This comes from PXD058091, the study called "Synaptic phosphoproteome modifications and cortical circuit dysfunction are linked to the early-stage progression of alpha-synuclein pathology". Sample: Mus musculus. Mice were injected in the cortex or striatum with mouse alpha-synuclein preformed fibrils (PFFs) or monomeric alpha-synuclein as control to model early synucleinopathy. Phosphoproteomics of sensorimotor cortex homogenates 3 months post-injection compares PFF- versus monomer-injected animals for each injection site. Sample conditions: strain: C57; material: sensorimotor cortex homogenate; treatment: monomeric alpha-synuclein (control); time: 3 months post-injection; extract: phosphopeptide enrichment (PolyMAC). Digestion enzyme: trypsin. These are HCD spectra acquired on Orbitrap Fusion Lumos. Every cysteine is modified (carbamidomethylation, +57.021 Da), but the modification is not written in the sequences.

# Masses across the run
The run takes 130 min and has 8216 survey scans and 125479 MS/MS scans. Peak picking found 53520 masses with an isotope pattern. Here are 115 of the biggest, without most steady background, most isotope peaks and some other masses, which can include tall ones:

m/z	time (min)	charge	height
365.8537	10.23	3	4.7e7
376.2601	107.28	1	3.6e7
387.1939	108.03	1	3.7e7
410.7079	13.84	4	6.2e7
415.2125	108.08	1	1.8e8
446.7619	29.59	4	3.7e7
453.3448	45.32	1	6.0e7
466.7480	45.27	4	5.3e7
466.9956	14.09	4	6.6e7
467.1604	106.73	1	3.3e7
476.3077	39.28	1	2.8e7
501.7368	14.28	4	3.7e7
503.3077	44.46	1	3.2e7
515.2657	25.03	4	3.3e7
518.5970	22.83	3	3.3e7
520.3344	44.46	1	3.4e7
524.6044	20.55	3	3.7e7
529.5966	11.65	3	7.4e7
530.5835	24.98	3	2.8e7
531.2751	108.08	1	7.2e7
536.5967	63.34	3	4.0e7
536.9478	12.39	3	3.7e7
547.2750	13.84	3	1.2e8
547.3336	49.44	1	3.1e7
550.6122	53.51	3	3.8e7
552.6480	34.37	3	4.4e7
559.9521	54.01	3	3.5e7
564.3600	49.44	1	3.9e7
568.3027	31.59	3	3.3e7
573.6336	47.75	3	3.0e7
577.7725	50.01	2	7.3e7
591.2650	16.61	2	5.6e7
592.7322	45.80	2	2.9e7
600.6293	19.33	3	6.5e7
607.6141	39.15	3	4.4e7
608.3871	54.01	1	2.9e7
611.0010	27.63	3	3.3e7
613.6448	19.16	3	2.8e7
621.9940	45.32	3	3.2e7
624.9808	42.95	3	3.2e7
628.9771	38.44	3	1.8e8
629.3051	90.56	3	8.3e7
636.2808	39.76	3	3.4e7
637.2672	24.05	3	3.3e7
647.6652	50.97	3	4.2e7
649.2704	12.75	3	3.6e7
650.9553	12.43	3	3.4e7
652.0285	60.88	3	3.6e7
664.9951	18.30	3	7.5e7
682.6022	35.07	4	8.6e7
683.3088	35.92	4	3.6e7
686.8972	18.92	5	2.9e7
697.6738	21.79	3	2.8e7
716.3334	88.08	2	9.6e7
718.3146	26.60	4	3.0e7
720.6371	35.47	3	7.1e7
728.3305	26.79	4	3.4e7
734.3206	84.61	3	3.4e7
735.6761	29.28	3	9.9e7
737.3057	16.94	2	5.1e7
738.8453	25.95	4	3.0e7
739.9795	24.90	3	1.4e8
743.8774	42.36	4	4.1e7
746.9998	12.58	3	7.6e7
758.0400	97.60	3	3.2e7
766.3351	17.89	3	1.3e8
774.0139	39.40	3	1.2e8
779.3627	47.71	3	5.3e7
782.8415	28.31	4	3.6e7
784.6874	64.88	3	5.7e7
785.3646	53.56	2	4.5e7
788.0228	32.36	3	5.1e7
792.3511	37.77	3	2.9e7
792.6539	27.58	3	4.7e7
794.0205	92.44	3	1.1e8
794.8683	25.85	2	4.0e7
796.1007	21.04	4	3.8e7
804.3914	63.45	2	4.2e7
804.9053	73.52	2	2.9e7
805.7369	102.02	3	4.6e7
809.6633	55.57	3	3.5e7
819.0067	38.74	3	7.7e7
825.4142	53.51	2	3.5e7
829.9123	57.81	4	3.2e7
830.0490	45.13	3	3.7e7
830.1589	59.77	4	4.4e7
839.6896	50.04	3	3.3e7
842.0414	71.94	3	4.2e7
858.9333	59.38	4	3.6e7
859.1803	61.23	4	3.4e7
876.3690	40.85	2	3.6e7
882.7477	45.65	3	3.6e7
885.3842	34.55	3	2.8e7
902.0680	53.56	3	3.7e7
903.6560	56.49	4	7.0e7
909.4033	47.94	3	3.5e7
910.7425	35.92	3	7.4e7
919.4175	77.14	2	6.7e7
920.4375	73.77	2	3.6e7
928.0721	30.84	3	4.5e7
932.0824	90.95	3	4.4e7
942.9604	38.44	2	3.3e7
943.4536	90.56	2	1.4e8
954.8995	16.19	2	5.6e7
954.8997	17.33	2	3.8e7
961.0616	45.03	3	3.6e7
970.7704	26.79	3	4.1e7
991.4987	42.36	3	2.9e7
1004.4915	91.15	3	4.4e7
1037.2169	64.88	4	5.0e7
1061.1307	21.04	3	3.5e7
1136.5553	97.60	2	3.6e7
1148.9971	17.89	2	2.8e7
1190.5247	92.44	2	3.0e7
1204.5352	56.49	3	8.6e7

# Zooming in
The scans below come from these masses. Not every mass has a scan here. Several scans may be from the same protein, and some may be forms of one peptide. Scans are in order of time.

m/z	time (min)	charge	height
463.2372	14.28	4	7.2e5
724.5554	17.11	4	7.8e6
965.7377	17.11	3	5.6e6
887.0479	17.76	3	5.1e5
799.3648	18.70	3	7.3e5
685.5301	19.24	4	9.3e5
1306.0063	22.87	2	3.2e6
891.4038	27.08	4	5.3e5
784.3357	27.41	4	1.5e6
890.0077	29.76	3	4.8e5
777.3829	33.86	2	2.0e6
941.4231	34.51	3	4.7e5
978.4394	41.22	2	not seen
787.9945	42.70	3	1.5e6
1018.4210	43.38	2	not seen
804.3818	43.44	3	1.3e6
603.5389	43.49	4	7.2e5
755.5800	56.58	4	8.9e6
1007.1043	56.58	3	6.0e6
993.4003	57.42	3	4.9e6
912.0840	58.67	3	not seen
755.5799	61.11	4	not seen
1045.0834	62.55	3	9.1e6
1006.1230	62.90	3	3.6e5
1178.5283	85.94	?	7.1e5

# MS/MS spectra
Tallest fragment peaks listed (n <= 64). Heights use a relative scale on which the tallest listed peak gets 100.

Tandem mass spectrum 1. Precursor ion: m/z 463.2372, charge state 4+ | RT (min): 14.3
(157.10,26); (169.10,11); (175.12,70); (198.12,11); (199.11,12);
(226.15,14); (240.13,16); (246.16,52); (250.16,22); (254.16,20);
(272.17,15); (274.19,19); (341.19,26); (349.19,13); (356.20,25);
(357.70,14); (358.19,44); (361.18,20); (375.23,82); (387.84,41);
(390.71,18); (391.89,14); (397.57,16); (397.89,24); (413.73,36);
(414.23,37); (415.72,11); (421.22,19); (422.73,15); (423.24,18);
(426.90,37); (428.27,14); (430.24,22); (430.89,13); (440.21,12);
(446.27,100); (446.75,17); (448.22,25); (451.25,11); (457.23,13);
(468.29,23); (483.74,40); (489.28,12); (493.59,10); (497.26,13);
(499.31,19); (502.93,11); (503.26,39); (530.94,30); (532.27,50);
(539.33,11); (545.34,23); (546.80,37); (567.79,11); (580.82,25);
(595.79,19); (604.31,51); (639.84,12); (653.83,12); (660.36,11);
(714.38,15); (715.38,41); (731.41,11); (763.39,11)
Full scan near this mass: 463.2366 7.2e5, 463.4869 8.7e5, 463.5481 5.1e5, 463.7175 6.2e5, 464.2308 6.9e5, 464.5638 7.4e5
Likeliest peptide: RPSPKES(+79.97)KEADVATVR - 0.80 or RPS(+79.97)PKESKEADVATVR - 0.20
The site of the modification is ambiguous.
Peak assignments under the best match: [(446.27, "y(4)"), (375.23, "y(3)"), (175.12, "y(1)"), (604.31, "b(11)-H3PO4++"), (546.80, "b(10)-H3PO4++"), (341.19, "b(3)"), (545.34, "y(5)"), (254.16, "b(2)"), (421.22, "b(4)-NH3"), (595.79, "b(10)++"), (274.19, "y(2)"), (446.75, "b(8)-H3PO4++"), (714.38, "y(7)-NH3"), (428.27, "y(4)-H2O"), (357.70, "y(7)-NH3++"), (660.36, "y(6)"), (731.41, "y(7)")]

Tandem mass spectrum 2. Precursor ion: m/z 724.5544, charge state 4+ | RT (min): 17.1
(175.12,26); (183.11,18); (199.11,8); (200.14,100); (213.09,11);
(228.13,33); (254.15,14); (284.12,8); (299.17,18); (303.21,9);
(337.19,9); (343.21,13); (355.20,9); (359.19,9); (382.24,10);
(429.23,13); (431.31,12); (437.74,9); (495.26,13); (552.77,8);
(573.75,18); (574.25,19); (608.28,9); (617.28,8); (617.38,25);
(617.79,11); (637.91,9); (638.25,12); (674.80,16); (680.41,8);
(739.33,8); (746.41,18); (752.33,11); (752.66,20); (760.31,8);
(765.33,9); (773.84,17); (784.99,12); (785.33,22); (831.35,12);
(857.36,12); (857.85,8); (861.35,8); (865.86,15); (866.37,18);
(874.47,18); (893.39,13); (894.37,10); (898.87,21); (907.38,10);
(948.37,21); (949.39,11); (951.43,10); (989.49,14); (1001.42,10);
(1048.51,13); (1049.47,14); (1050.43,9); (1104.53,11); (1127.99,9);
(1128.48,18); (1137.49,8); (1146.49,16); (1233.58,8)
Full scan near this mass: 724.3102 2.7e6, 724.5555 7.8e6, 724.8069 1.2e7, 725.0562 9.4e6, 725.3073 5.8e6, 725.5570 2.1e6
Likeliest peptide: NLAKPGVTS(+79.97)TSDS(+79.97)EDEDDQEGEKKR - 0.35 or NLAKPGVTSTS(+79.97)DS(+79.97)EDEDDQEGEKKR - 0.30 or NLAKPGVT(+79.97)STSDS(+79.97)EDEDDQEGEKKR - 0.20 or NLAKPGVTST(+79.97)SDS(+79.97)EDEDDQEGEKKR - 0.15
The site of the modification is ambiguous.
Peak assignments under the best match: [(200.14, "a(2)"), (228.13, "b(2)"), (175.12, "y(1)"), (617.38, "y(5)"), (299.17, "b(3)"), (746.41, "y(6)"), (874.47, "y(7)"), (773.84, "y(13)-H3PO4++"), (674.80, "y(11)++"), (254.15, "b(5)-NH3++"), (989.49, "y(8)"), (429.23, "y(7)-NH3++"), (495.26, "y(8)++"), (431.31, "y(3)"), (831.35, "y(14)-H3PO4++"), (1104.53, "y(9)"), (382.24, "int. KPGV"), (437.74, "y(7)++"), (303.21, "y(2)"), (355.20, "int. PGVT"), (608.28, "y(10)-H2O++"), (552.77, "y(9)++"), (680.41, "b(7)"), (739.33, "y(12)++"), (617.28, "y(10)++"), (1233.58, "y(10)")]

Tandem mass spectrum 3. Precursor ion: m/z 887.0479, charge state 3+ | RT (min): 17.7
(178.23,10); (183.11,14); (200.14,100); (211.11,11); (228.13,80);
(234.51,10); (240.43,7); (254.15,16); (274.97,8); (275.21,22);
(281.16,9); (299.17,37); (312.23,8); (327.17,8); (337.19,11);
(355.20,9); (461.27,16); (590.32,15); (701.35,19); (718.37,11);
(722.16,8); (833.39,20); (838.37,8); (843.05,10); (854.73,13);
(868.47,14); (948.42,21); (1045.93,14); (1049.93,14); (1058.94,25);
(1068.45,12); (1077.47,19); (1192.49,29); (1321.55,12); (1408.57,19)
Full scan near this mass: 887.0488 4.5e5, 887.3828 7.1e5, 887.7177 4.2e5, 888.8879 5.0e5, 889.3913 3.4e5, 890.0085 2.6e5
Likeliest peptide: NLAKPGVTS(+79.97)TSDSEDEDDQEGEKK - 0.30 or NLAKPGVTSTS(+79.97)DSEDEDDQEGEKK - 0.25 or NLAKPGVT(+79.97)STSDSEDEDDQEGEKK - 0.20 or NLAKPGVTST(+79.97)SDSEDEDDQEGEKK - 0.20
The site of the modification is ambiguous.
Peak assignments under the best match: [(200.14, "a(2)"), (228.13, "b(2)"), (299.17, "b(3)"), (1192.49, "y(10)"), (275.21, "y(2)"), (948.42, "y(8)"), (833.39, "y(7)"), (1408.57, "y(12)"), (701.35, "y(6)-NH3"), (1077.47, "y(9)"), (461.27, "y(4)"), (254.15, "b(5)-NH3++"), (590.32, "y(5)"), (1321.55, "y(11)"), (718.37, "y(6)"), (211.11, "b(2)-NH3"), (355.20, "int. PGVT"), (281.16, "b(3)-H2O")]

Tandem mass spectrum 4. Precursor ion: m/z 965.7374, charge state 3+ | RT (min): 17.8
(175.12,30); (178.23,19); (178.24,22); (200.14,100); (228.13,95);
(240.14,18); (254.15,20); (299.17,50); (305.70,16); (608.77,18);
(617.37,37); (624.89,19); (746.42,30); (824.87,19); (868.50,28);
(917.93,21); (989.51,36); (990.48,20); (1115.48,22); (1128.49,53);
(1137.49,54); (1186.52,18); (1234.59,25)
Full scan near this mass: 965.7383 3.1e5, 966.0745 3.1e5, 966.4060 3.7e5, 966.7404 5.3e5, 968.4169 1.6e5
Likeliest peptide: NLAKPGVTSTS(+79.97)DS(+79.97)EDEDDQEGEKKR - 0.15 or NLAKPGVTS(+79.97)TS(+79.97)DSEDEDDQEGEKKR - 0.15 or NLAKPGVTS(+79.97)TSDS(+79.97)EDEDDQEGEKKR - 0.10 or NLAKPGVT(+79.97)STS(+79.97)DSEDEDDQEGEKKR - 0.10
The site of the modification is ambiguous.
Peak assignments under the best match: [(200.14, "a(2)"), (228.13, "b(2)"), (299.17, "b(3)"), (617.37, "y(5)"), (989.51, "y(8)"), (175.12, "y(1)"), (746.42, "y(6)"), (254.15, "b(5)-NH3++"), (608.77, "y(10)-NH3++")]

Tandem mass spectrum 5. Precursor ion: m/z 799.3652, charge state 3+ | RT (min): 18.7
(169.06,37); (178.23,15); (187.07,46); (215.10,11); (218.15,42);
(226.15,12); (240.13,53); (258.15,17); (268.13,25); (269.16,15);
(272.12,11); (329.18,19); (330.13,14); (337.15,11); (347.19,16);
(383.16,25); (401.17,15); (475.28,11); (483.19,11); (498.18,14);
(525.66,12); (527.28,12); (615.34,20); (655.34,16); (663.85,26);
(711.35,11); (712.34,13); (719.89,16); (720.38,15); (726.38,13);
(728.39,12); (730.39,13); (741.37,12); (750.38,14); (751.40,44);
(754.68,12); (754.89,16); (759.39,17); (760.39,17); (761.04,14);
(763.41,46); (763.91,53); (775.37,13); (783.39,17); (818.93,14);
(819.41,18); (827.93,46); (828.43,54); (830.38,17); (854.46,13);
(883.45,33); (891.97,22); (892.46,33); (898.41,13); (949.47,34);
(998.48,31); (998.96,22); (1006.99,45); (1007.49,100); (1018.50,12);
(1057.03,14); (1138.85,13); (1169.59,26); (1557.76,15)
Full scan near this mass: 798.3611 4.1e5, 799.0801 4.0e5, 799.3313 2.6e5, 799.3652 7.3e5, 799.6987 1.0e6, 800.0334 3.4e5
Likeliest peptide: EGVDDQESLRPSNQQAS(+79.97)KEAK - 0.95
Peak assignments: [(1007.49, "y(18)-H3PO4++ 13C"), (828.43, "y(15)-H3PO4++ 13C"), (763.91, "y(14)-H3PO4++ 13C"), (827.93, "y(15)-H3PO4++"), (763.41, "y(14)-H3PO4++"), (187.07, "b(2)"), (1006.99, "y(18)-H3PO4++"), (218.15, "y(2)"), (169.06, "b(2)-H2O"), (949.47, "y(17)-H3PO4++"), (892.46, "y(16)-H3PO4++ 13C"), (1169.59, "y(11)-H3PO4"), (268.13, "b(3)-H2O"), (383.16, "b(4)-H2O"), (891.97, "y(16)-H3PO4++"), (615.34, "y(6)-H3PO4"), (329.18, "y(3)-H2O"), (258.15, "a(3)"), (347.19, "y(3)"), (719.89, "y(13)-H3PO4++"), (401.17, "b(4)"), (498.18, "b(5)-H2O"), (330.13, "int. VDD"), (712.34, "y(12)++"), (475.28, "y(4)"), (272.12, "int. GVD")]

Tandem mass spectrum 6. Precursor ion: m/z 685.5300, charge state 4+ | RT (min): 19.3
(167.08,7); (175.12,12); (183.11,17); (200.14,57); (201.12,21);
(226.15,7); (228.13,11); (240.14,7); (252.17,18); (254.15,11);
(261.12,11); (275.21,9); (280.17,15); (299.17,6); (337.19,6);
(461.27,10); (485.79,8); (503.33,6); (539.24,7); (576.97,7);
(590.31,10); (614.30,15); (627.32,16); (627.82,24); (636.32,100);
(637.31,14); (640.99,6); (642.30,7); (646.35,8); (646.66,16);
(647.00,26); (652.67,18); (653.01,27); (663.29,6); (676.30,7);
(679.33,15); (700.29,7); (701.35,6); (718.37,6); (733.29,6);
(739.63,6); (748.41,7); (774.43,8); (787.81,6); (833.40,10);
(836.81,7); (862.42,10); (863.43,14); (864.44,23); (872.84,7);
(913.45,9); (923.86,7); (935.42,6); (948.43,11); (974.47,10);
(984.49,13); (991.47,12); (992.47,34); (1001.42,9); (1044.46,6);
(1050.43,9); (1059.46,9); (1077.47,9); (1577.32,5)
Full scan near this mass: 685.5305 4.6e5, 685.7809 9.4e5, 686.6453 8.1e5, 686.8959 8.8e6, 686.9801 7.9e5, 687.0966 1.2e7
Likeliest peptide: NLAKPGVTSTS(+79.97)DS(+79.97)EDEDDQEGEKK - 0.25 or NLAKPGVT(+79.97)S(+79.97)TSDSEDEDDQEGEKK - 0.10 or NLAKPGVTS(+79.97)TS(+79.97)DSEDEDDQEGEKK - 0.10 or NLAKPGVTS(+79.97)TSDS(+79.97)EDEDDQEGEKK - 0.10
The site of the modification is ambiguous.
Peak assignments under the best match: [(200.14, "a(2)"), (228.13, "b(2)"), (948.43, "y(8)"), (254.15, "b(5)-NH3++"), (833.40, "y(7)"), (590.31, "y(5)"), (461.27, "y(4)"), (275.21, "y(2)"), (1077.47, "y(9)"), (1059.46, "y(9)-H2O"), (539.24, "y(9)++"), (836.81, "y(14)-H3PO4++"), (701.35, "y(6)-NH3"), (718.37, "y(6)"), (299.17, "b(3)")]

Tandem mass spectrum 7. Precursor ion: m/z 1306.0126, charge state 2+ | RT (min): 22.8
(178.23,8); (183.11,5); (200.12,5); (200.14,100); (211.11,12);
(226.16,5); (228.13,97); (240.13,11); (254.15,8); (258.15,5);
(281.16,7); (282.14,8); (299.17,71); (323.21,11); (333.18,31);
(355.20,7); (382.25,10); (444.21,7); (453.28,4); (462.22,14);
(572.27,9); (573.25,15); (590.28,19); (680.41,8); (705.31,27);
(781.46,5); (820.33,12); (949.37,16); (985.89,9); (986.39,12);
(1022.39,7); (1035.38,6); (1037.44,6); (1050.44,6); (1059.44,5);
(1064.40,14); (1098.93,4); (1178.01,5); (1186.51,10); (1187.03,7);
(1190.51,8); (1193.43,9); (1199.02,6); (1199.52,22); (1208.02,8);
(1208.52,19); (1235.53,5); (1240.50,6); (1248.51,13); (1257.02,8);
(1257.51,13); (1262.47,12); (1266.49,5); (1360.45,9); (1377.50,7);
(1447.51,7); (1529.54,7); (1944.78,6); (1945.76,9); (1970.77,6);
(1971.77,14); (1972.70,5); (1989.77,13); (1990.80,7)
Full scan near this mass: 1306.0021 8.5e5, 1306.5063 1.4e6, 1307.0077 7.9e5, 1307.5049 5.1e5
Likeliest peptide: NLAKPGVTSTS(+79.97)DS(+79.97)EDEDDQEGEK - 0.40 or NLAKPGVTS(+79.97)TSDS(+79.97)EDEDDQEGEK - 0.30 or NLAKPGVTST(+79.97)SDS(+79.97)EDEDDQEGEK - 0.15
The site of the modification is ambiguous.
Peak assignments under the best match: [(200.14, "a(2)"), (228.13, "b(2)"), (299.17, "b(3)"), (333.18, "y(3)"), (705.31, "y(6)"), (590.28, "y(5)"), (949.37, "y(8)"), (573.25, "y(5)-NH3"), (462.22, "y(4)"), (1064.40, "y(9)"), (1262.47, "y(11)-H3PO4"), (211.11, "b(2)-NH3"), (820.33, "y(7)"), (382.25, "int. KPGV"), (1360.45, "y(11)"), (572.27, "y(5)-H2O"), (1193.43, "y(10)"), (680.41, "b(7)"), (254.15, "int. PGV"), (282.14, "b(3)-NH3"), (1257.02, "precursor-H3PO4++"), (355.20, "int. PGVT"), (281.16, "b(3)-H2O"), (1377.50, "y(12)-H3PO4"), (444.21, "y(4)-H2O"), (781.46, "b(8)"), (226.16, "int. KP"), (258.15, "y(2)-H2O")]

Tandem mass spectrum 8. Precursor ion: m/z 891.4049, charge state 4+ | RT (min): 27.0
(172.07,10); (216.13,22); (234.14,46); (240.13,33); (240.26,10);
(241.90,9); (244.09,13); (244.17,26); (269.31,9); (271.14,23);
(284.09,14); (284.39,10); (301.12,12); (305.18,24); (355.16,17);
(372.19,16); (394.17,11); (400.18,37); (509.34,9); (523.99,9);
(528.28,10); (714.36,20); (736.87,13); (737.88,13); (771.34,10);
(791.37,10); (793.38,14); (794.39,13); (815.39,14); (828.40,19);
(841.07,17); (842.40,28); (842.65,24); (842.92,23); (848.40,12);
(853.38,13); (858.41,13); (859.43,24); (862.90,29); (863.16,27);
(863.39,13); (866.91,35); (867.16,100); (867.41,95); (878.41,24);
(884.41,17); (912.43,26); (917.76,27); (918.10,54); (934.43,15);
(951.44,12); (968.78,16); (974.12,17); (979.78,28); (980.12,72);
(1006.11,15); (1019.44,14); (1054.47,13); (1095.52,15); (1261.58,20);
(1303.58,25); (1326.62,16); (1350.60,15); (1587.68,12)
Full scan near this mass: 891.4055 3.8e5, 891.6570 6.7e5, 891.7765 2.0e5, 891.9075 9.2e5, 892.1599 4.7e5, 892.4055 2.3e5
Likeliest peptide: VGNEKWTEGGGHS(+79.97)REGVDDQESLRPSNQQASK - 0.70 or VGNEKWT(+79.97)EGGGHSREGVDDQESLRPSNQQASK - 0.15
The site of the modification is ambiguous.
Peak assignments under the best match: [(867.16, "precursor-H3PO4++++ 13C"), (867.41, "precursor-H3PO4++++ 13C2"), (234.14, "y(2)"), (400.18, "b(4)"), (866.91, "precursor-H3PO4++++"), (842.40, "y(8)-NH3"), (859.43, "y(8)"), (305.18, "y(3)"), (271.14, "b(3)"), (216.13, "y(2)-H2O"), (714.36, "b(6)"), (372.19, "a(4)"), (244.09, "int. EGG"), (794.39, "y(14)++"), (736.87, "y(13)++"), (301.12, "int. GNE"), (172.07, "int. GGG"), (528.28, "b(5)")]

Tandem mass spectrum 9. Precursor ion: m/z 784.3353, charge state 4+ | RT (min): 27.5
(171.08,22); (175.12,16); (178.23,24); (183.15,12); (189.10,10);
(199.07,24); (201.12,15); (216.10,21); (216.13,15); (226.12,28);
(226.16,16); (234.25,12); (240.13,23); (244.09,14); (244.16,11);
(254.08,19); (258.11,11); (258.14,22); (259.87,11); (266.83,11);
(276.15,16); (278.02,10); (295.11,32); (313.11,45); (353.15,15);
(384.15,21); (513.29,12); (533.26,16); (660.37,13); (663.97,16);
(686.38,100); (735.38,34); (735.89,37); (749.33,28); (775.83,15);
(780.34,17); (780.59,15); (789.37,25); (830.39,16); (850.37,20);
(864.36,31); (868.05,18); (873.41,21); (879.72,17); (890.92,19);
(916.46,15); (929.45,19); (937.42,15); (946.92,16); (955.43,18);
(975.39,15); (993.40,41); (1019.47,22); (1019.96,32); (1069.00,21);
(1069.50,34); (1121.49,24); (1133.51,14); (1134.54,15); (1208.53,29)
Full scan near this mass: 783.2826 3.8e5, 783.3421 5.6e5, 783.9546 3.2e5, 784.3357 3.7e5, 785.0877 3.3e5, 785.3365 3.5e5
Likeliest peptide: QSNAS(+79.97)SDVEVEEKETNVSKEDTDQEEK - 0.45 or QSNASS(+79.97)DVEVEEKETNVSKEDTDQEEK - 0.45
The site of the modification is ambiguous.
Peak assignments under the best match: [(313.11, "b(3)-NH3"), (993.40, "y(8)"), (864.36, "y(7)"), (1208.53, "y(10)"), (749.33, "y(6)"), (199.07, "b(2)-NH3"), (1121.49, "y(9)"), (258.14, "y(2)-H2O"), (216.10, "b(2)"), (384.15, "b(4)-NH3"), (276.15, "y(2)"), (533.26, "y(4)"), (975.39, "y(8)-H2O"), (1133.51, "y(19)++")]

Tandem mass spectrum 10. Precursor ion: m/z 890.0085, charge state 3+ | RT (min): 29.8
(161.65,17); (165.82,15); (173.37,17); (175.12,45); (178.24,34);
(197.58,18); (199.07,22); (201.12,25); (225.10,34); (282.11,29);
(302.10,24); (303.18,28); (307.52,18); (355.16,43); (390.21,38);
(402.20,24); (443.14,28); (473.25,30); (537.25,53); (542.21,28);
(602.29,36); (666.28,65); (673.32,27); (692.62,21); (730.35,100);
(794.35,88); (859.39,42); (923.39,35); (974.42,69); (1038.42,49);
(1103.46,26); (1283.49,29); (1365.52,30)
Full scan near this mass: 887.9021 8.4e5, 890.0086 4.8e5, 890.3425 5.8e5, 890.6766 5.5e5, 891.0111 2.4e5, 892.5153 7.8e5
Likeliest peptide: LSSNCSGVEGDVT(+79.97)DEDEGAEM(+15.99)SQR - 0.85
Peak assignments: [(730.35, "y(7)-CH4SO"), (794.35, "y(7)"), (974.42, "y(9)-CH4SO"), (666.28, "y(5)"), (537.25, "y(4)"), (1038.42, "y(9)"), (175.12, "y(1)"), (859.39, "y(8)-CH4SO"), (390.21, "y(3)"), (602.29, "y(5)-CH4SO"), (923.39, "y(8)"), (473.25, "y(4)-CH4SO"), (1365.52, "y(12)-H3PO4"), (303.18, "y(2)"), (673.32, "y(6)-CH4SO"), (1103.46, "y(10)-CH4SO"), (201.12, "b(2)"), (402.20, "b(4)"), (302.10, "int. EGD")]

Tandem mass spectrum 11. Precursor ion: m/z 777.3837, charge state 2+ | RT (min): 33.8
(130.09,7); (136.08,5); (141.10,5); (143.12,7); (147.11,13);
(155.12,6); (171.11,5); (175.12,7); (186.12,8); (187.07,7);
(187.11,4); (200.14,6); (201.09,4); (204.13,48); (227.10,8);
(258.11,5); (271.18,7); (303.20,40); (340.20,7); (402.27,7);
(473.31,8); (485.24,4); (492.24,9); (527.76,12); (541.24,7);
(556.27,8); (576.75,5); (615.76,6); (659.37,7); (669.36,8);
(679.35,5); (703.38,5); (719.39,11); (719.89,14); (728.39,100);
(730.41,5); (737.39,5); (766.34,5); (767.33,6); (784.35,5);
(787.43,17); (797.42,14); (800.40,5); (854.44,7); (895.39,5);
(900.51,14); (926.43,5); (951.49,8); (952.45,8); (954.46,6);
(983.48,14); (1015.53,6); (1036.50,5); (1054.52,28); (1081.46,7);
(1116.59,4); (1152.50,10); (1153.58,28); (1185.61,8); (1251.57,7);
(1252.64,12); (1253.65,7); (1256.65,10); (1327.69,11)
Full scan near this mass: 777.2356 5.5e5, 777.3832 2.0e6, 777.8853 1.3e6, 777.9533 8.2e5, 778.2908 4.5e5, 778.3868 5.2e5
Likeliest peptide: KAAS(+79.97)TDLGAGEAVVGK - 0.95 or KAAST(+79.97)DLGAGEAVVGK - 0.05
The site of the modification is ambiguous.
Peak assignments under the best match: [(728.39, "precursor-H3PO4++"), (204.13, "y(2)"), (303.20, "y(3)"), (1153.58, "b(13)-H3PO4"), (1054.52, "b(12)-H3PO4"), (787.43, "y(9)"), (983.48, "b(11)-H3PO4"), (797.42, "b(9)-H3PO4"), (900.51, "y(10)"), (147.11, "y(1)"), (527.76, "b(12)-H3PO4++"), (1327.69, "y(15)-H3PO4"), (1152.50, "b(12)"), (1256.65, "y(14)-H3PO4"), (492.24, "b(11)-H3PO4++"), (1185.61, "y(13)-H3PO4"), (669.36, "b(7)-H3PO4"), (186.12, "y(2)-H2O"), (473.31, "y(5)"), (556.27, "b(6)-H3PO4"), (143.12, "int. LG-CO"), (854.44, "b(10)-H3PO4"), (659.37, "y(7)"), (1251.57, "b(13)"), (402.27, "y(4)"), (187.07, "int. GE"), (340.20, "b(4)-H3PO4"), (1081.46, "b(11)"), (130.09, "y(1)-NH3"), (271.18, "b(3)"), (767.33, "b(7)"), (1015.53, "y(11)"), (200.14, "b(2)"), (171.11, "int. LG"), (730.41, "y(8)"), (258.11, "int. AGE"), (895.39, "b(9)"), (576.75, "b(12)++"), (1116.59, "y(12)"), (201.09, "int. EA"), (187.11, "y(2)-NH3")]

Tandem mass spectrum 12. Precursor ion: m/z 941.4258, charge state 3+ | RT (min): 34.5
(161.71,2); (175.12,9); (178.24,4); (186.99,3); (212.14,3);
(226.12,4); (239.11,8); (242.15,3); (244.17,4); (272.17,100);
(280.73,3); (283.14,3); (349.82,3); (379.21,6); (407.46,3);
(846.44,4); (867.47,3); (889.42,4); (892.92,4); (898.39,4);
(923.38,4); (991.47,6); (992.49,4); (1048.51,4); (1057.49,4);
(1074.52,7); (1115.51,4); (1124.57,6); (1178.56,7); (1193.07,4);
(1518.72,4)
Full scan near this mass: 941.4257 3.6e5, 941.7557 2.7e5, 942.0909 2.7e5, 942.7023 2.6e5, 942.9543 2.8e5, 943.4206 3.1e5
Likeliest peptide: QPGLLHLRS(+79.97)CGDLS(+79.97)TFS(+79.97)LTARPR - 0.10 or QPGLLHLRS(+79.97)CGDLS(+79.97)TFSLT(+79.97)ARPR - 0.10 or QPGLLHLRS(+79.97)CGDLST(+79.97)FS(+79.97)LTARPR - 0.05 or QPGLLHLRS(+79.97)CGDLSTFS(+79.97)LT(+79.97)ARPR - 0.05
The site of the modification is ambiguous.
Peak assignments under the best match: [(272.17, "y(2)"), (175.12, "y(1)"), (226.12, "b(2)"), (898.39, "b(15)++"), (283.14, "b(3)")]

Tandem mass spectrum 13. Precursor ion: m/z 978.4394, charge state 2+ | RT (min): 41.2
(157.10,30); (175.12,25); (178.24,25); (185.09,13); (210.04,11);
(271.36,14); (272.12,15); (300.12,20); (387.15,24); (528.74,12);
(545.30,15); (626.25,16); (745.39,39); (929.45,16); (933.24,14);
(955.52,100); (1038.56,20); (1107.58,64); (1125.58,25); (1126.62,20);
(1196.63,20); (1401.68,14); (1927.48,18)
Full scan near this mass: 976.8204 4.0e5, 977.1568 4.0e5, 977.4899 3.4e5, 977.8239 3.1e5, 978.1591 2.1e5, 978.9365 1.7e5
Likeliest peptide: SPSDSSTAST(+79.97)PIAEQIER - 0.95
Peak assignments: [(955.52, "y(8)"), (745.39, "y(6)"), (157.10, "a(2)"), (1125.58, "y(10)-H3PO4"), (175.12, "y(1)"), (387.15, "b(4)"), (1196.63, "y(11)-H3PO4"), (300.12, "int. PSD"), (1038.56, "y(9)-H3PO4"), (929.45, "precursor-H3PO4++"), (545.30, "y(4)"), (272.12, "b(3)"), (185.09, "b(2)")]

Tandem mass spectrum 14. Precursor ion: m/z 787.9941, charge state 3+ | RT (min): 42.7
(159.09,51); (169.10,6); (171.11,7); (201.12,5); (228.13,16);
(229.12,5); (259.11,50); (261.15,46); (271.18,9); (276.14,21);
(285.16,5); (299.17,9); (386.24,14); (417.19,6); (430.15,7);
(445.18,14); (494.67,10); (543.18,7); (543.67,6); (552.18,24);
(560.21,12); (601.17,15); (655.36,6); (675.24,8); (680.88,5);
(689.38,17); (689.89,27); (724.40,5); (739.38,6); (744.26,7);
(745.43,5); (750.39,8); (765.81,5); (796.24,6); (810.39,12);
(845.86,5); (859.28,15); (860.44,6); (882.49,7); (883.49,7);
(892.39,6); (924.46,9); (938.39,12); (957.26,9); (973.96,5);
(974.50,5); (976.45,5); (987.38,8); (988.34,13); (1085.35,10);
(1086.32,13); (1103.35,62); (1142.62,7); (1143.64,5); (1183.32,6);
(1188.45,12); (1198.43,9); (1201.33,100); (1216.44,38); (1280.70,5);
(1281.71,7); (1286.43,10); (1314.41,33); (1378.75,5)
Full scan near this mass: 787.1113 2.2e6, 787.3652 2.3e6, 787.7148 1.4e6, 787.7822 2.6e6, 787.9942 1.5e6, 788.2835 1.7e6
Likeliest peptide: SNQTNHKPS(+79.97)PDQDEEEGIWA - 0.60
Peak assignments: [(159.09, "W immonium"), (276.14, "y(2)"), (810.39, "b(7)"), (938.39, "b(17)-H3PO4++"), (987.38, "b(17)++"), (976.45, "b(9)-H3PO4")]

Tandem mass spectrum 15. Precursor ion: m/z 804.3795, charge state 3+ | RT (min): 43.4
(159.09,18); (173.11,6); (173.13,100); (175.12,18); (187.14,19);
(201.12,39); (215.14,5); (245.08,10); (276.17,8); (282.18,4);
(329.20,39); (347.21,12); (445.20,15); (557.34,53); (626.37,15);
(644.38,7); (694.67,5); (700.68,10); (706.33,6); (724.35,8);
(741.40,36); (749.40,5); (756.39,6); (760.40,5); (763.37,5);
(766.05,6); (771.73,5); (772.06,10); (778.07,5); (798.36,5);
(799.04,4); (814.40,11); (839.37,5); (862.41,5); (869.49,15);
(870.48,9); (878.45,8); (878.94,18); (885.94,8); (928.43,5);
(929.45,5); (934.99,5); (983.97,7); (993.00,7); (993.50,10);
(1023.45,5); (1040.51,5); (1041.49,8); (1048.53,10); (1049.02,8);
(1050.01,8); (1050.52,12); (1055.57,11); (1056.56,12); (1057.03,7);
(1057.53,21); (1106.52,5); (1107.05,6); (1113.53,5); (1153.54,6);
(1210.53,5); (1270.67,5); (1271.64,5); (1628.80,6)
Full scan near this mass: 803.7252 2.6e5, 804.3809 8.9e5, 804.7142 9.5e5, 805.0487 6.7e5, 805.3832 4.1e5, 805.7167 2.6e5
Likeliest peptide: TVEDLKNNESQWKDS(+79.97)PLATR - 0.99
Peak assignments: [(173.13, "a(2)"), (557.34, "y(5)"), (329.20, "y(3)-H2O"), (201.12, "b(2)"), (741.40, "y(7)-H3PO4"), (175.12, "y(1)"), (159.09, "W immonium"), (869.49, "y(8)-H3PO4"), (445.20, "b(4)"), (626.37, "y(6)-H3PO4"), (347.21, "y(3)"), (814.40, "y(14)-H3PO4++"), (1055.57, "y(9)-H3PO4"), (772.06, "precursor-H3PO4+++ 13C"), (245.08, "int. ED"), (878.45, "y(15)-H3PO4++"), (276.17, "y(2)"), (1041.49, "y(17)++"), (983.97, "y(16)++"), (1057.03, "y(18)-H3PO4++"), (1153.54, "y(9)"), (706.33, "y(6)-H2O"), (1113.53, "b(10)-NH3"), (798.36, "precursor-H2O+++"), (1270.67, "y(11)-H3PO4"), (771.73, "precursor-H3PO4+++"), (839.37, "y(7)"), (694.67, "y(17)+++"), (934.99, "y(16)-H3PO4++"), (282.18, "int. PLA")]

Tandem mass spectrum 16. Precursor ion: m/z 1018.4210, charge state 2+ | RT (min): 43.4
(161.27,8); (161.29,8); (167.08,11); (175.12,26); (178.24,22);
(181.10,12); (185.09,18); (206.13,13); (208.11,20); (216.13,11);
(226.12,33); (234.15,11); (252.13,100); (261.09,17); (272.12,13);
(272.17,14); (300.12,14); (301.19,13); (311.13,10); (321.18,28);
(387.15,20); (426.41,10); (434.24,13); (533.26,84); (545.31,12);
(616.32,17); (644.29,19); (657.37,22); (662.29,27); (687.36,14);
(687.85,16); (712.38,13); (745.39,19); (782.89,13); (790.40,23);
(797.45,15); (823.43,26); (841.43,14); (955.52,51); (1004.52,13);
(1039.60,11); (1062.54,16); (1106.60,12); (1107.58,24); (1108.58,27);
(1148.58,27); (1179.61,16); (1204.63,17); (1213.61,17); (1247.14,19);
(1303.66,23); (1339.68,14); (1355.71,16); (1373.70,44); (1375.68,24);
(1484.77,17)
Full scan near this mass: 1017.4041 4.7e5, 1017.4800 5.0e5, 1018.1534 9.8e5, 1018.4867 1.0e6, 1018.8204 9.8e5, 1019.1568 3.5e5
Likeliest peptide: SPSDSS(+79.97)TAST(+79.97)PIAEQIER - 0.15 or SPSDSST(+79.97)AST(+79.97)PIAEQIER - 0.10 or SPSDS(+79.97)STAST(+79.97)PIAEQIER - 0.10 or SPSDSS(+79.97)TAS(+79.97)TPIAEQIER - 0.10
The site of the modification is ambiguous.
Peak assignments under the best match: [(955.52, "y(8)"), (175.12, "y(1)"), (387.15, "b(4)"), (745.39, "y(6)"), (185.09, "b(2)"), (841.43, "y(7)-NH3"), (272.12, "b(3)"), (545.31, "y(4)"), (167.08, "b(2)-H2O")]

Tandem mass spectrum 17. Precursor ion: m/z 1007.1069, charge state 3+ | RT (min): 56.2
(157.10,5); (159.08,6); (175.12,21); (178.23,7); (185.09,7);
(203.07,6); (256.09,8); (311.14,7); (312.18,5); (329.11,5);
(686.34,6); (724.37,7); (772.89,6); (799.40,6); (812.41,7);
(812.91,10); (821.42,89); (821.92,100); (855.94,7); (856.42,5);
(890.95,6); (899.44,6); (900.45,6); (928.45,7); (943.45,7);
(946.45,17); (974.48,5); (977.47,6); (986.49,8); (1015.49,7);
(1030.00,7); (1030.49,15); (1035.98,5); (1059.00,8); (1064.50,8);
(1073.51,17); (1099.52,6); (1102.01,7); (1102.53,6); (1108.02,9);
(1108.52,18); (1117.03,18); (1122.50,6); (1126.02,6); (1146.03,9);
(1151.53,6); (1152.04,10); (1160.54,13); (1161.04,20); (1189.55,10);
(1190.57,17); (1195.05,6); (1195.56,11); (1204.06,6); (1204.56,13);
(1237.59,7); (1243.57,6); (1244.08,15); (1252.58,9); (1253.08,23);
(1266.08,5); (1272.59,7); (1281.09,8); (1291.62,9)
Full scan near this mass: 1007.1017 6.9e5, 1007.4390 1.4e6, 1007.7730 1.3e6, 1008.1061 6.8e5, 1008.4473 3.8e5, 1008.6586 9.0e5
Likeliest peptide: ASDSGPSSSSSSSSS(+79.97)PPRTPFPYITCHR - 0.95
Peak assignments: [(821.92, "y(13)++ 13C"), (821.42, "y(13)++"), (1253.08, "y(23)-H3PO4++ 13C"), (175.12, "y(1)"), (1161.04, "y(21)-H3PO4++ 13C"), (1117.03, "y(20)-H3PO4++"), (1073.51, "y(19)-H3PO4++"), (1190.57, "y(9)"), (946.45, "y(7)"), (1030.49, "y(18)-H3PO4++ 13C"), (1204.56, "y(22)-H3PO4++ 13C"), (1160.54, "y(21)-H3PO4++"), (812.91, "y(13)-NH3++"), (1291.62, "y(10)"), (1252.58, "y(23)-H3PO4++"), (256.09, "b(3)-H2O"), (1281.09, "y(24)-H3PO4++"), (855.94, "y(14)-H3PO4++"), (1030.00, "y(18)-H3PO4++"), (185.09, "int. PS"), (812.41, "y(13)-H2O++"), (928.45, "y(7)-H2O"), (724.37, "y(11)++"), (159.08, "b(2)"), (1122.50, "y(19)++"), (899.44, "y(15)-H3PO4++"), (1204.06, "y(22)-H3PO4++"), (772.89, "y(12)++"), (686.34, "y(5)"), (203.07, "int. SD"), (312.18, "y(2)"), (157.10, "int. PS-CO")]

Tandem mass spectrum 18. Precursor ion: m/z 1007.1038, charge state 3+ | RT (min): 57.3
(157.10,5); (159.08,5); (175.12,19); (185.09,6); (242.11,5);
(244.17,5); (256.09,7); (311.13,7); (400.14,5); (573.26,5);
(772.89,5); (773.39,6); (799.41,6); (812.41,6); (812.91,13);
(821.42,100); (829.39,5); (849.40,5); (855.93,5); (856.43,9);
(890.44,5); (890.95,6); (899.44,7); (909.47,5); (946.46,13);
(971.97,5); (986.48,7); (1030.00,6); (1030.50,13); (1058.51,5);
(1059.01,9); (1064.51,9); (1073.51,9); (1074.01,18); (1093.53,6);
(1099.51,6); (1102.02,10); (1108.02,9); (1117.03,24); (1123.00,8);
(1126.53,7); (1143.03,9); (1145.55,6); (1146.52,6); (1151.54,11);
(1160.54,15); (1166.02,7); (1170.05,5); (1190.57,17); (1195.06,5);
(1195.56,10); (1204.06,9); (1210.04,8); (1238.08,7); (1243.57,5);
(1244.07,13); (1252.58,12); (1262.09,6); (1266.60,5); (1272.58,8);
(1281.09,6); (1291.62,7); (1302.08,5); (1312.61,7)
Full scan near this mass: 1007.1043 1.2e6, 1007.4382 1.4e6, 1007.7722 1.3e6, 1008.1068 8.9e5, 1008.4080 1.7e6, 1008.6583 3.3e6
Same precursor as scan 17. Recurring here: that scan's b(2), y(1), y(7), y(9), y(10), y(12)++ and y(13)++.
Likeliest peptide: ASDSGPSSSSSSSSS(+79.97)PPRTPFPYITCHR - 0.95
Peak assignments: [(821.42, "y(13)++"), (1117.03, "y(20)-H3PO4++"), (175.12, "y(1)"), (1074.01, "y(19)-H3PO4++ 13C"), (1190.57, "y(9)"), (1160.54, "y(21)-H3PO4++"), (1030.50, "y(18)-H3PO4++ 13C"), (812.91, "y(13)-NH3++"), (946.46, "y(7)"), (1252.58, "y(23)-H3PO4++"), (1204.06, "y(22)-H3PO4++"), (1073.51, "y(19)-H3PO4++"), (256.09, "b(3)-H2O"), (986.48, "y(17)-H3PO4++"), (1291.62, "y(10)"), (899.44, "y(15)-H3PO4++"), (1166.02, "y(20)++"), (185.09, "int. PS"), (812.41, "y(13)-H2O++"), (1281.09, "y(24)-H3PO4++"), (1030.00, "y(18)-H3PO4++"), (1093.53, "y(8)"), (773.39, "y(12)++ 13C"), (855.93, "y(14)-H3PO4++"), (772.89, "y(12)++"), (400.14, "b(5)-H2O"), (159.08, "b(2)"), (157.10, "int. PS-CO"), (849.40, "y(6)"), (242.11, "int. SGP"), (573.26, "y(4)")]

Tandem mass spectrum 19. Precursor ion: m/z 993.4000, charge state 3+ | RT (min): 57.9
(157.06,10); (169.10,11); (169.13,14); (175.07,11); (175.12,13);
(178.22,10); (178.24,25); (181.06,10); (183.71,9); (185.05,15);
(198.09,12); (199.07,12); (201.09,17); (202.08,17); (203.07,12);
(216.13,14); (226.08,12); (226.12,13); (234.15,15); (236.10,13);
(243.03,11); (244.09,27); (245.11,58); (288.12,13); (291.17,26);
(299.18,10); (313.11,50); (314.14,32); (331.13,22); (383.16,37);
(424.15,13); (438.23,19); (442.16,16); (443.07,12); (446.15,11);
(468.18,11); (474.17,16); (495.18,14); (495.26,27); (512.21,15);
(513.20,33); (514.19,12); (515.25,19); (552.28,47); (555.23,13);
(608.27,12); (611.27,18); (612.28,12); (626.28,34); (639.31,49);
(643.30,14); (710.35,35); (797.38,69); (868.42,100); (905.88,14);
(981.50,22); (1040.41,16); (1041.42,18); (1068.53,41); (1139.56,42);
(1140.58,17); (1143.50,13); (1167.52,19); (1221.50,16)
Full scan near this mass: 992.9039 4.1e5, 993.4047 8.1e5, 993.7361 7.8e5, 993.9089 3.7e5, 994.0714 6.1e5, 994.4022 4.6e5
Likeliest peptide: DSQDTS(+79.97)AEQSDHDDEVASLASASGGFGSK - 0.60 or DSQDTSAEQS(+79.97)DHDDEVASLASASGGFGSK - 0.30 or DSQDT(+79.97)SAEQSDHDDEVASLASASGGFGSK - 0.05
The site of the modification is ambiguous.
Peak assignments under the best match: [(868.42, "y(10)"), (797.38, "y(9)"), (313.11, "b(3)-H2O"), (639.31, "y(7)"), (552.28, "y(6)"), (1139.56, "y(13)"), (1068.53, "y(12)"), (710.35, "y(8)"), (244.09, "int. QD"), (495.26, "y(5)"), (291.17, "y(3)"), (981.50, "y(11)"), (331.13, "b(3)"), (438.23, "y(4)"), (1167.52, "y(24)-H3PO4++"), (201.09, "int. AE"), (202.08, "int. SGG"), (234.15, "y(2)"), (185.05, "b(2)-H2O"), (216.13, "y(2)-H2O"), (203.07, "b(2)"), (446.15, "b(4)"), (175.07, "a(2)")]

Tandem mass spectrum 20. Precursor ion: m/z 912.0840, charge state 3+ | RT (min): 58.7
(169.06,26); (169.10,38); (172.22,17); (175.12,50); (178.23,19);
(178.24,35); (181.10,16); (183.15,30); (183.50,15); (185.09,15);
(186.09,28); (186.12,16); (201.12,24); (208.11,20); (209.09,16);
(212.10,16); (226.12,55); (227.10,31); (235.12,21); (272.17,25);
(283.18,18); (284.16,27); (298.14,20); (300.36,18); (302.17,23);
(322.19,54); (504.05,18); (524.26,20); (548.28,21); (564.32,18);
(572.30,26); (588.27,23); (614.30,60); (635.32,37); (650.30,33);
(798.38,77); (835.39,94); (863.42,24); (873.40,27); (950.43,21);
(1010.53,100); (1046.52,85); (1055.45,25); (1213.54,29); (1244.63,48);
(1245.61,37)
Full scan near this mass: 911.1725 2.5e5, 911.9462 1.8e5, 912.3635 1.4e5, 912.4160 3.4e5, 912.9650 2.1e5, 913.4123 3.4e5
Likeliest peptide: KNVTES(+79.97)SSFSGGDNPHVLYSPEFR - 0.25 or KNVTESSSFS(+79.97)GGDNPHVLYSPEFR - 0.25 or KNVTESSS(+79.97)FSGGDNPHVLYSPEFR - 0.20 or KNVTESS(+79.97)SFSGGDNPHVLYSPEFR - 0.20
The site of the modification is ambiguous.
Peak assignments under the best match: [(1010.53, "y(8)"), (798.38, "y(6)"), (226.12, "y(3)++"), (322.19, "y(2)"), (175.12, "y(1)"), (635.32, "y(5)"), (572.30, "b(5)"), (548.28, "y(4)")]

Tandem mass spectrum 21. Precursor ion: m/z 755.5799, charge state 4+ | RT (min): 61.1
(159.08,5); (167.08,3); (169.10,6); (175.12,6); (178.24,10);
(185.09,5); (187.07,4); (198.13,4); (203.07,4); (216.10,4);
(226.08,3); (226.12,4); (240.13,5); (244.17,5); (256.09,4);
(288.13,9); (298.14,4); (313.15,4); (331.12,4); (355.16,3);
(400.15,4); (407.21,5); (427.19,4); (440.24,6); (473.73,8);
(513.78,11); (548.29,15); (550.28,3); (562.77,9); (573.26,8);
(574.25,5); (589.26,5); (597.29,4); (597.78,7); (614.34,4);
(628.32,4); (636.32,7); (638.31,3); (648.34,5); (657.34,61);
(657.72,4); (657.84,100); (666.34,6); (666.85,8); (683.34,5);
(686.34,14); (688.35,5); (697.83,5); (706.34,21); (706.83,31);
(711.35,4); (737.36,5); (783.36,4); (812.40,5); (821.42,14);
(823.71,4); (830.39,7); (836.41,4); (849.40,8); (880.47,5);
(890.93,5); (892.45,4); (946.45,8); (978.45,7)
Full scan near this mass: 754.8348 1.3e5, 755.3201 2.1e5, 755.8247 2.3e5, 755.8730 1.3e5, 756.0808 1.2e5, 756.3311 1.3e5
Likeliest peptide: ASDSGPSSSSSSSSS(+79.97)PPRTPFPYITCHR - 0.25 or ASDS(+79.97)GPSSSSSSSSSPPRTPFPYITCHR - 0.10 or ASDSGPS(+79.97)SSSSSSSSPPRTPFPYITCHR - 0.10 or ASDSGPSS(+79.97)SSSSSSSPPRTPFPYITCHR - 0.05
The site of the modification is ambiguous.
Peak assignments under the best match: [(821.42, "y(13)++"), (686.34, "y(5)"), (473.73, "y(7)++"), (573.26, "y(4)"), (849.40, "y(6)"), (946.45, "y(7)"), (175.12, "y(1)"), (159.08, "b(2)"), (256.09, "b(3)-H2O"), (400.15, "b(5)-H2O")]

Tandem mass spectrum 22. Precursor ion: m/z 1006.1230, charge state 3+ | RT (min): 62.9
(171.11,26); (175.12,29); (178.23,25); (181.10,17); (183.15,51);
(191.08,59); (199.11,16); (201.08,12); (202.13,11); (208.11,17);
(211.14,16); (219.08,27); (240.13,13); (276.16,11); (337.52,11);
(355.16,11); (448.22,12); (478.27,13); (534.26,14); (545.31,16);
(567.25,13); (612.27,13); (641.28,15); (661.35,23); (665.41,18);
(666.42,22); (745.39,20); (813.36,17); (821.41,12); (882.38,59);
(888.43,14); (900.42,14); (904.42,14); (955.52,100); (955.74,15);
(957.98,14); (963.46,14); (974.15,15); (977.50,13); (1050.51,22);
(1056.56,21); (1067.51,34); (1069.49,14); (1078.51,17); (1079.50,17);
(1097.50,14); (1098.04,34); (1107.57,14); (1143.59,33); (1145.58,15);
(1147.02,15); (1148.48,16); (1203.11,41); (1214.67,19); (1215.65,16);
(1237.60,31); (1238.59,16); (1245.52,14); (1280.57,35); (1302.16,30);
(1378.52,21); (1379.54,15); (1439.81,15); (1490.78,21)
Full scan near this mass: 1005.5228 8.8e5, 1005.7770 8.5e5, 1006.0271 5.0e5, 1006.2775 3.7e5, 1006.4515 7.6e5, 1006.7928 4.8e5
Likeliest peptide: M(+15.99)APT(+79.97)PIPTRS(+79.97)PSDSSTASTPIAEQIER - 0.25 or M(+15.99)APT(+79.97)PIPTRSPS(+79.97)DSSTASTPIAEQIER - 0.05 or M(+15.99)APT(+79.97)PIPTRSPSDSS(+79.97)TASTPIAEQIER - 0.05 or M(+15.99)APTPIPTRS(+79.97)PSDSS(+79.97)TASTPIAEQIER - 0.05
The site of the modification is ambiguous.
Peak assignments under the best match: [(955.52, "y(8)"), (191.08, "a(2)"), (1143.59, "y(10)"), (175.12, "y(1)"), (219.08, "b(2)"), (1056.56, "y(9)"), (745.39, "y(6)"), (545.31, "y(4)"), (1147.02, "y(21)-NH3++"), (478.27, "y(8)++")]

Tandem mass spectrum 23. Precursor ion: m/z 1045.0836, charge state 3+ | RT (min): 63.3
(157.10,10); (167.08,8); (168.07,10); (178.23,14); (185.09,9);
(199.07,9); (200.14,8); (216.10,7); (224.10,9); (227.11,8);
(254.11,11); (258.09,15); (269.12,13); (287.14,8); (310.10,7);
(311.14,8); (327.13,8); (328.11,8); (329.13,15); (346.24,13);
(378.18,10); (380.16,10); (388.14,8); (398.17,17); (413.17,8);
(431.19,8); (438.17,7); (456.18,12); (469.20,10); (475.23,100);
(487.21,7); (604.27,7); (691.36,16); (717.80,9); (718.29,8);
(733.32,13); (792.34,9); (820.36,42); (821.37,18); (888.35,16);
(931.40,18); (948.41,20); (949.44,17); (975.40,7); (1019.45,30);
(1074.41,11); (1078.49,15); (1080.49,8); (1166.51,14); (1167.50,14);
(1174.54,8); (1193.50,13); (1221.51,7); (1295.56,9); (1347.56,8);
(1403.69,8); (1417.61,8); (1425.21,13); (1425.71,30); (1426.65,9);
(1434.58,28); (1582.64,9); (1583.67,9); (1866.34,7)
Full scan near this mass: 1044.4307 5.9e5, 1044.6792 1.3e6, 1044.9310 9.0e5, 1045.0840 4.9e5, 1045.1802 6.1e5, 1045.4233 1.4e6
Likeliest peptide: EGTQASEGYFS(+79.97)QSQEEEFAQSEEPCAK - 0.30 or EGTQASEGYFSQS(+79.97)QEEEFAQSEEPCAK - 0.25 or EGTQAS(+79.97)EGYFSQSQEEEFAQSEEPCAK - 0.20 or EGTQASEGY(+79.97)FSQSQEEEFAQSEEPCAK - 0.10
The site of the modification is ambiguous.
Peak assignments under the best match: [(475.23, "y(4)"), (820.36, "y(7)"), (1019.45, "y(9)"), (948.41, "y(8)"), (398.17, "b(4)-H2O"), (329.13, "int. PCA"), (1166.51, "y(10)"), (269.12, "int. GTQ-H2O"), (733.32, "y(6)"), (469.20, "b(5)-H2O"), (378.18, "y(3)"), (1295.56, "y(11)"), (287.14, "int. GTQ"), (200.14, "y(2)-H2O"), (604.27, "y(5)"), (487.21, "b(5)")]

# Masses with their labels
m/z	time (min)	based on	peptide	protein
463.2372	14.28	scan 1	RPSPKES(+79.97)KEADVATVR (site uncertain)	Chgb
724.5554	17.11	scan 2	NLAKPGVTS(+79.97)TSDS(+79.97)EDEDDQEGEKKR (site uncertain)	Psip1
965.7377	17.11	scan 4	NLAKPGVTSTS(+79.97)DS(+79.97)EDEDDQEGEKKR (only a guess)	Psip1, if the peptide is right
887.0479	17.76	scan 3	NLAKPGVTS(+79.97)TSDSEDEDDQEGEKK (site uncertain)	Psip1
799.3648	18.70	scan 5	EGVDDQESLRPSNQQAS(+79.97)KEAK	Chgb
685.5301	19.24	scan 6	NLAKPGVTSTS(+79.97)DS(+79.97)EDEDDQEGEKK (only a guess)	Psip1, if the peptide is right
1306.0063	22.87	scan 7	NLAKPGVTSTS(+79.97)DS(+79.97)EDEDDQEGEK (site uncertain)	Psip1
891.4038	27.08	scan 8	VGNEKWTEGGGHS(+79.97)REGVDDQESLRPSNQQASK (site uncertain)	Chgb
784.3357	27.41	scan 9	QSNAS(+79.97)SDVEVEEKETNVSKEDTDQEEK (site uncertain)	Psip1
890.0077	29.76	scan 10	LSSNCSGVEGDVT(+79.97)DEDEGAEM(+15.99)SQR	Plcl2
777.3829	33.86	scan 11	KAAS(+79.97)TDLGAGEAVVGK (site uncertain)	R3hdm1
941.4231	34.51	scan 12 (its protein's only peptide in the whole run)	QPGLLHLRS(+79.97)CGDLS(+79.97)TFS(+79.97)LTARPR (only a guess)	Entrep1, if the peptide is right (rests on one peptide)
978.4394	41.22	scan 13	SPSDSSTAST(+79.97)PIAEQIER	Dbn1
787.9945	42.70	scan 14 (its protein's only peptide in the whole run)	SNQTNHKPS(+79.97)PDQDEEEGIWA (uncertain)	Erc1 (or a close relative), if the peptide is right (rests on one peptide)
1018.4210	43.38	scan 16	SPSDSS(+79.97)TAST(+79.97)PIAEQIER (only a guess)	Dbn1, if the peptide is right
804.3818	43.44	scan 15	TVEDLKNNESQWKDS(+79.97)PLATR	Ube4b
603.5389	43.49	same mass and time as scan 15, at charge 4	TVEDLKNNESQWKDS(+79.97)PLATR	Ube4b
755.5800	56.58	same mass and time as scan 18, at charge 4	ASDSGPSSSSSSSSS(+79.97)PPRTPFPYITCHR	Dbn1
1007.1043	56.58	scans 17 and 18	ASDSGPSSSSSSSSS(+79.97)PPRTPFPYITCHR	Dbn1
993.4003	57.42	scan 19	DSQDTS(+79.97)AEQSDHDDEVASLASASGGFGSK (site uncertain)	Edc4
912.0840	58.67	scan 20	KNVTES(+79.97)SSFSGGDNPHVLYSPEFR (site uncertain)	Mag
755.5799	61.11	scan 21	ASDSGPSSSSSSSSS(+79.97)PPRTPFPYITCHR (only a guess)	Dbn1, if the peptide is right
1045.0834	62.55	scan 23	EGTQASEGYFS(+79.97)QSQEEEFAQSEEPCAK (site uncertain)	Dbn1
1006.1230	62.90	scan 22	M(+15.99)APT(+79.97)PIPTRS(+79.97)PSDSSTASTPIAEQIER (only a guess)	Dbn1, if the peptide is right
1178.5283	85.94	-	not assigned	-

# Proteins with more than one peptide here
- Scans 1, 5 and 8: 3 peptides of Secretogranin-1 (Chgb, P16014). These scans cover residues 117-151 and 312-327 of its 677 residues.
- Scans 2, 3, 7 and 9: 4 peptides of PC4 and SFRS1-interacting protein (Psip1, Q99JF8). These scans cover residues 101-127 and 262-286 of its 528 residues. Scans 4 and 6 may belong here too.
- Scans 13, 17, 18 and 23: 3 peptides of Drebrin (Dbn1, Q9QXS6). These scans cover residues 330-357, 385-402 and 646-672 of its 706 residues. Scans 16, 21 and 22 may belong here too.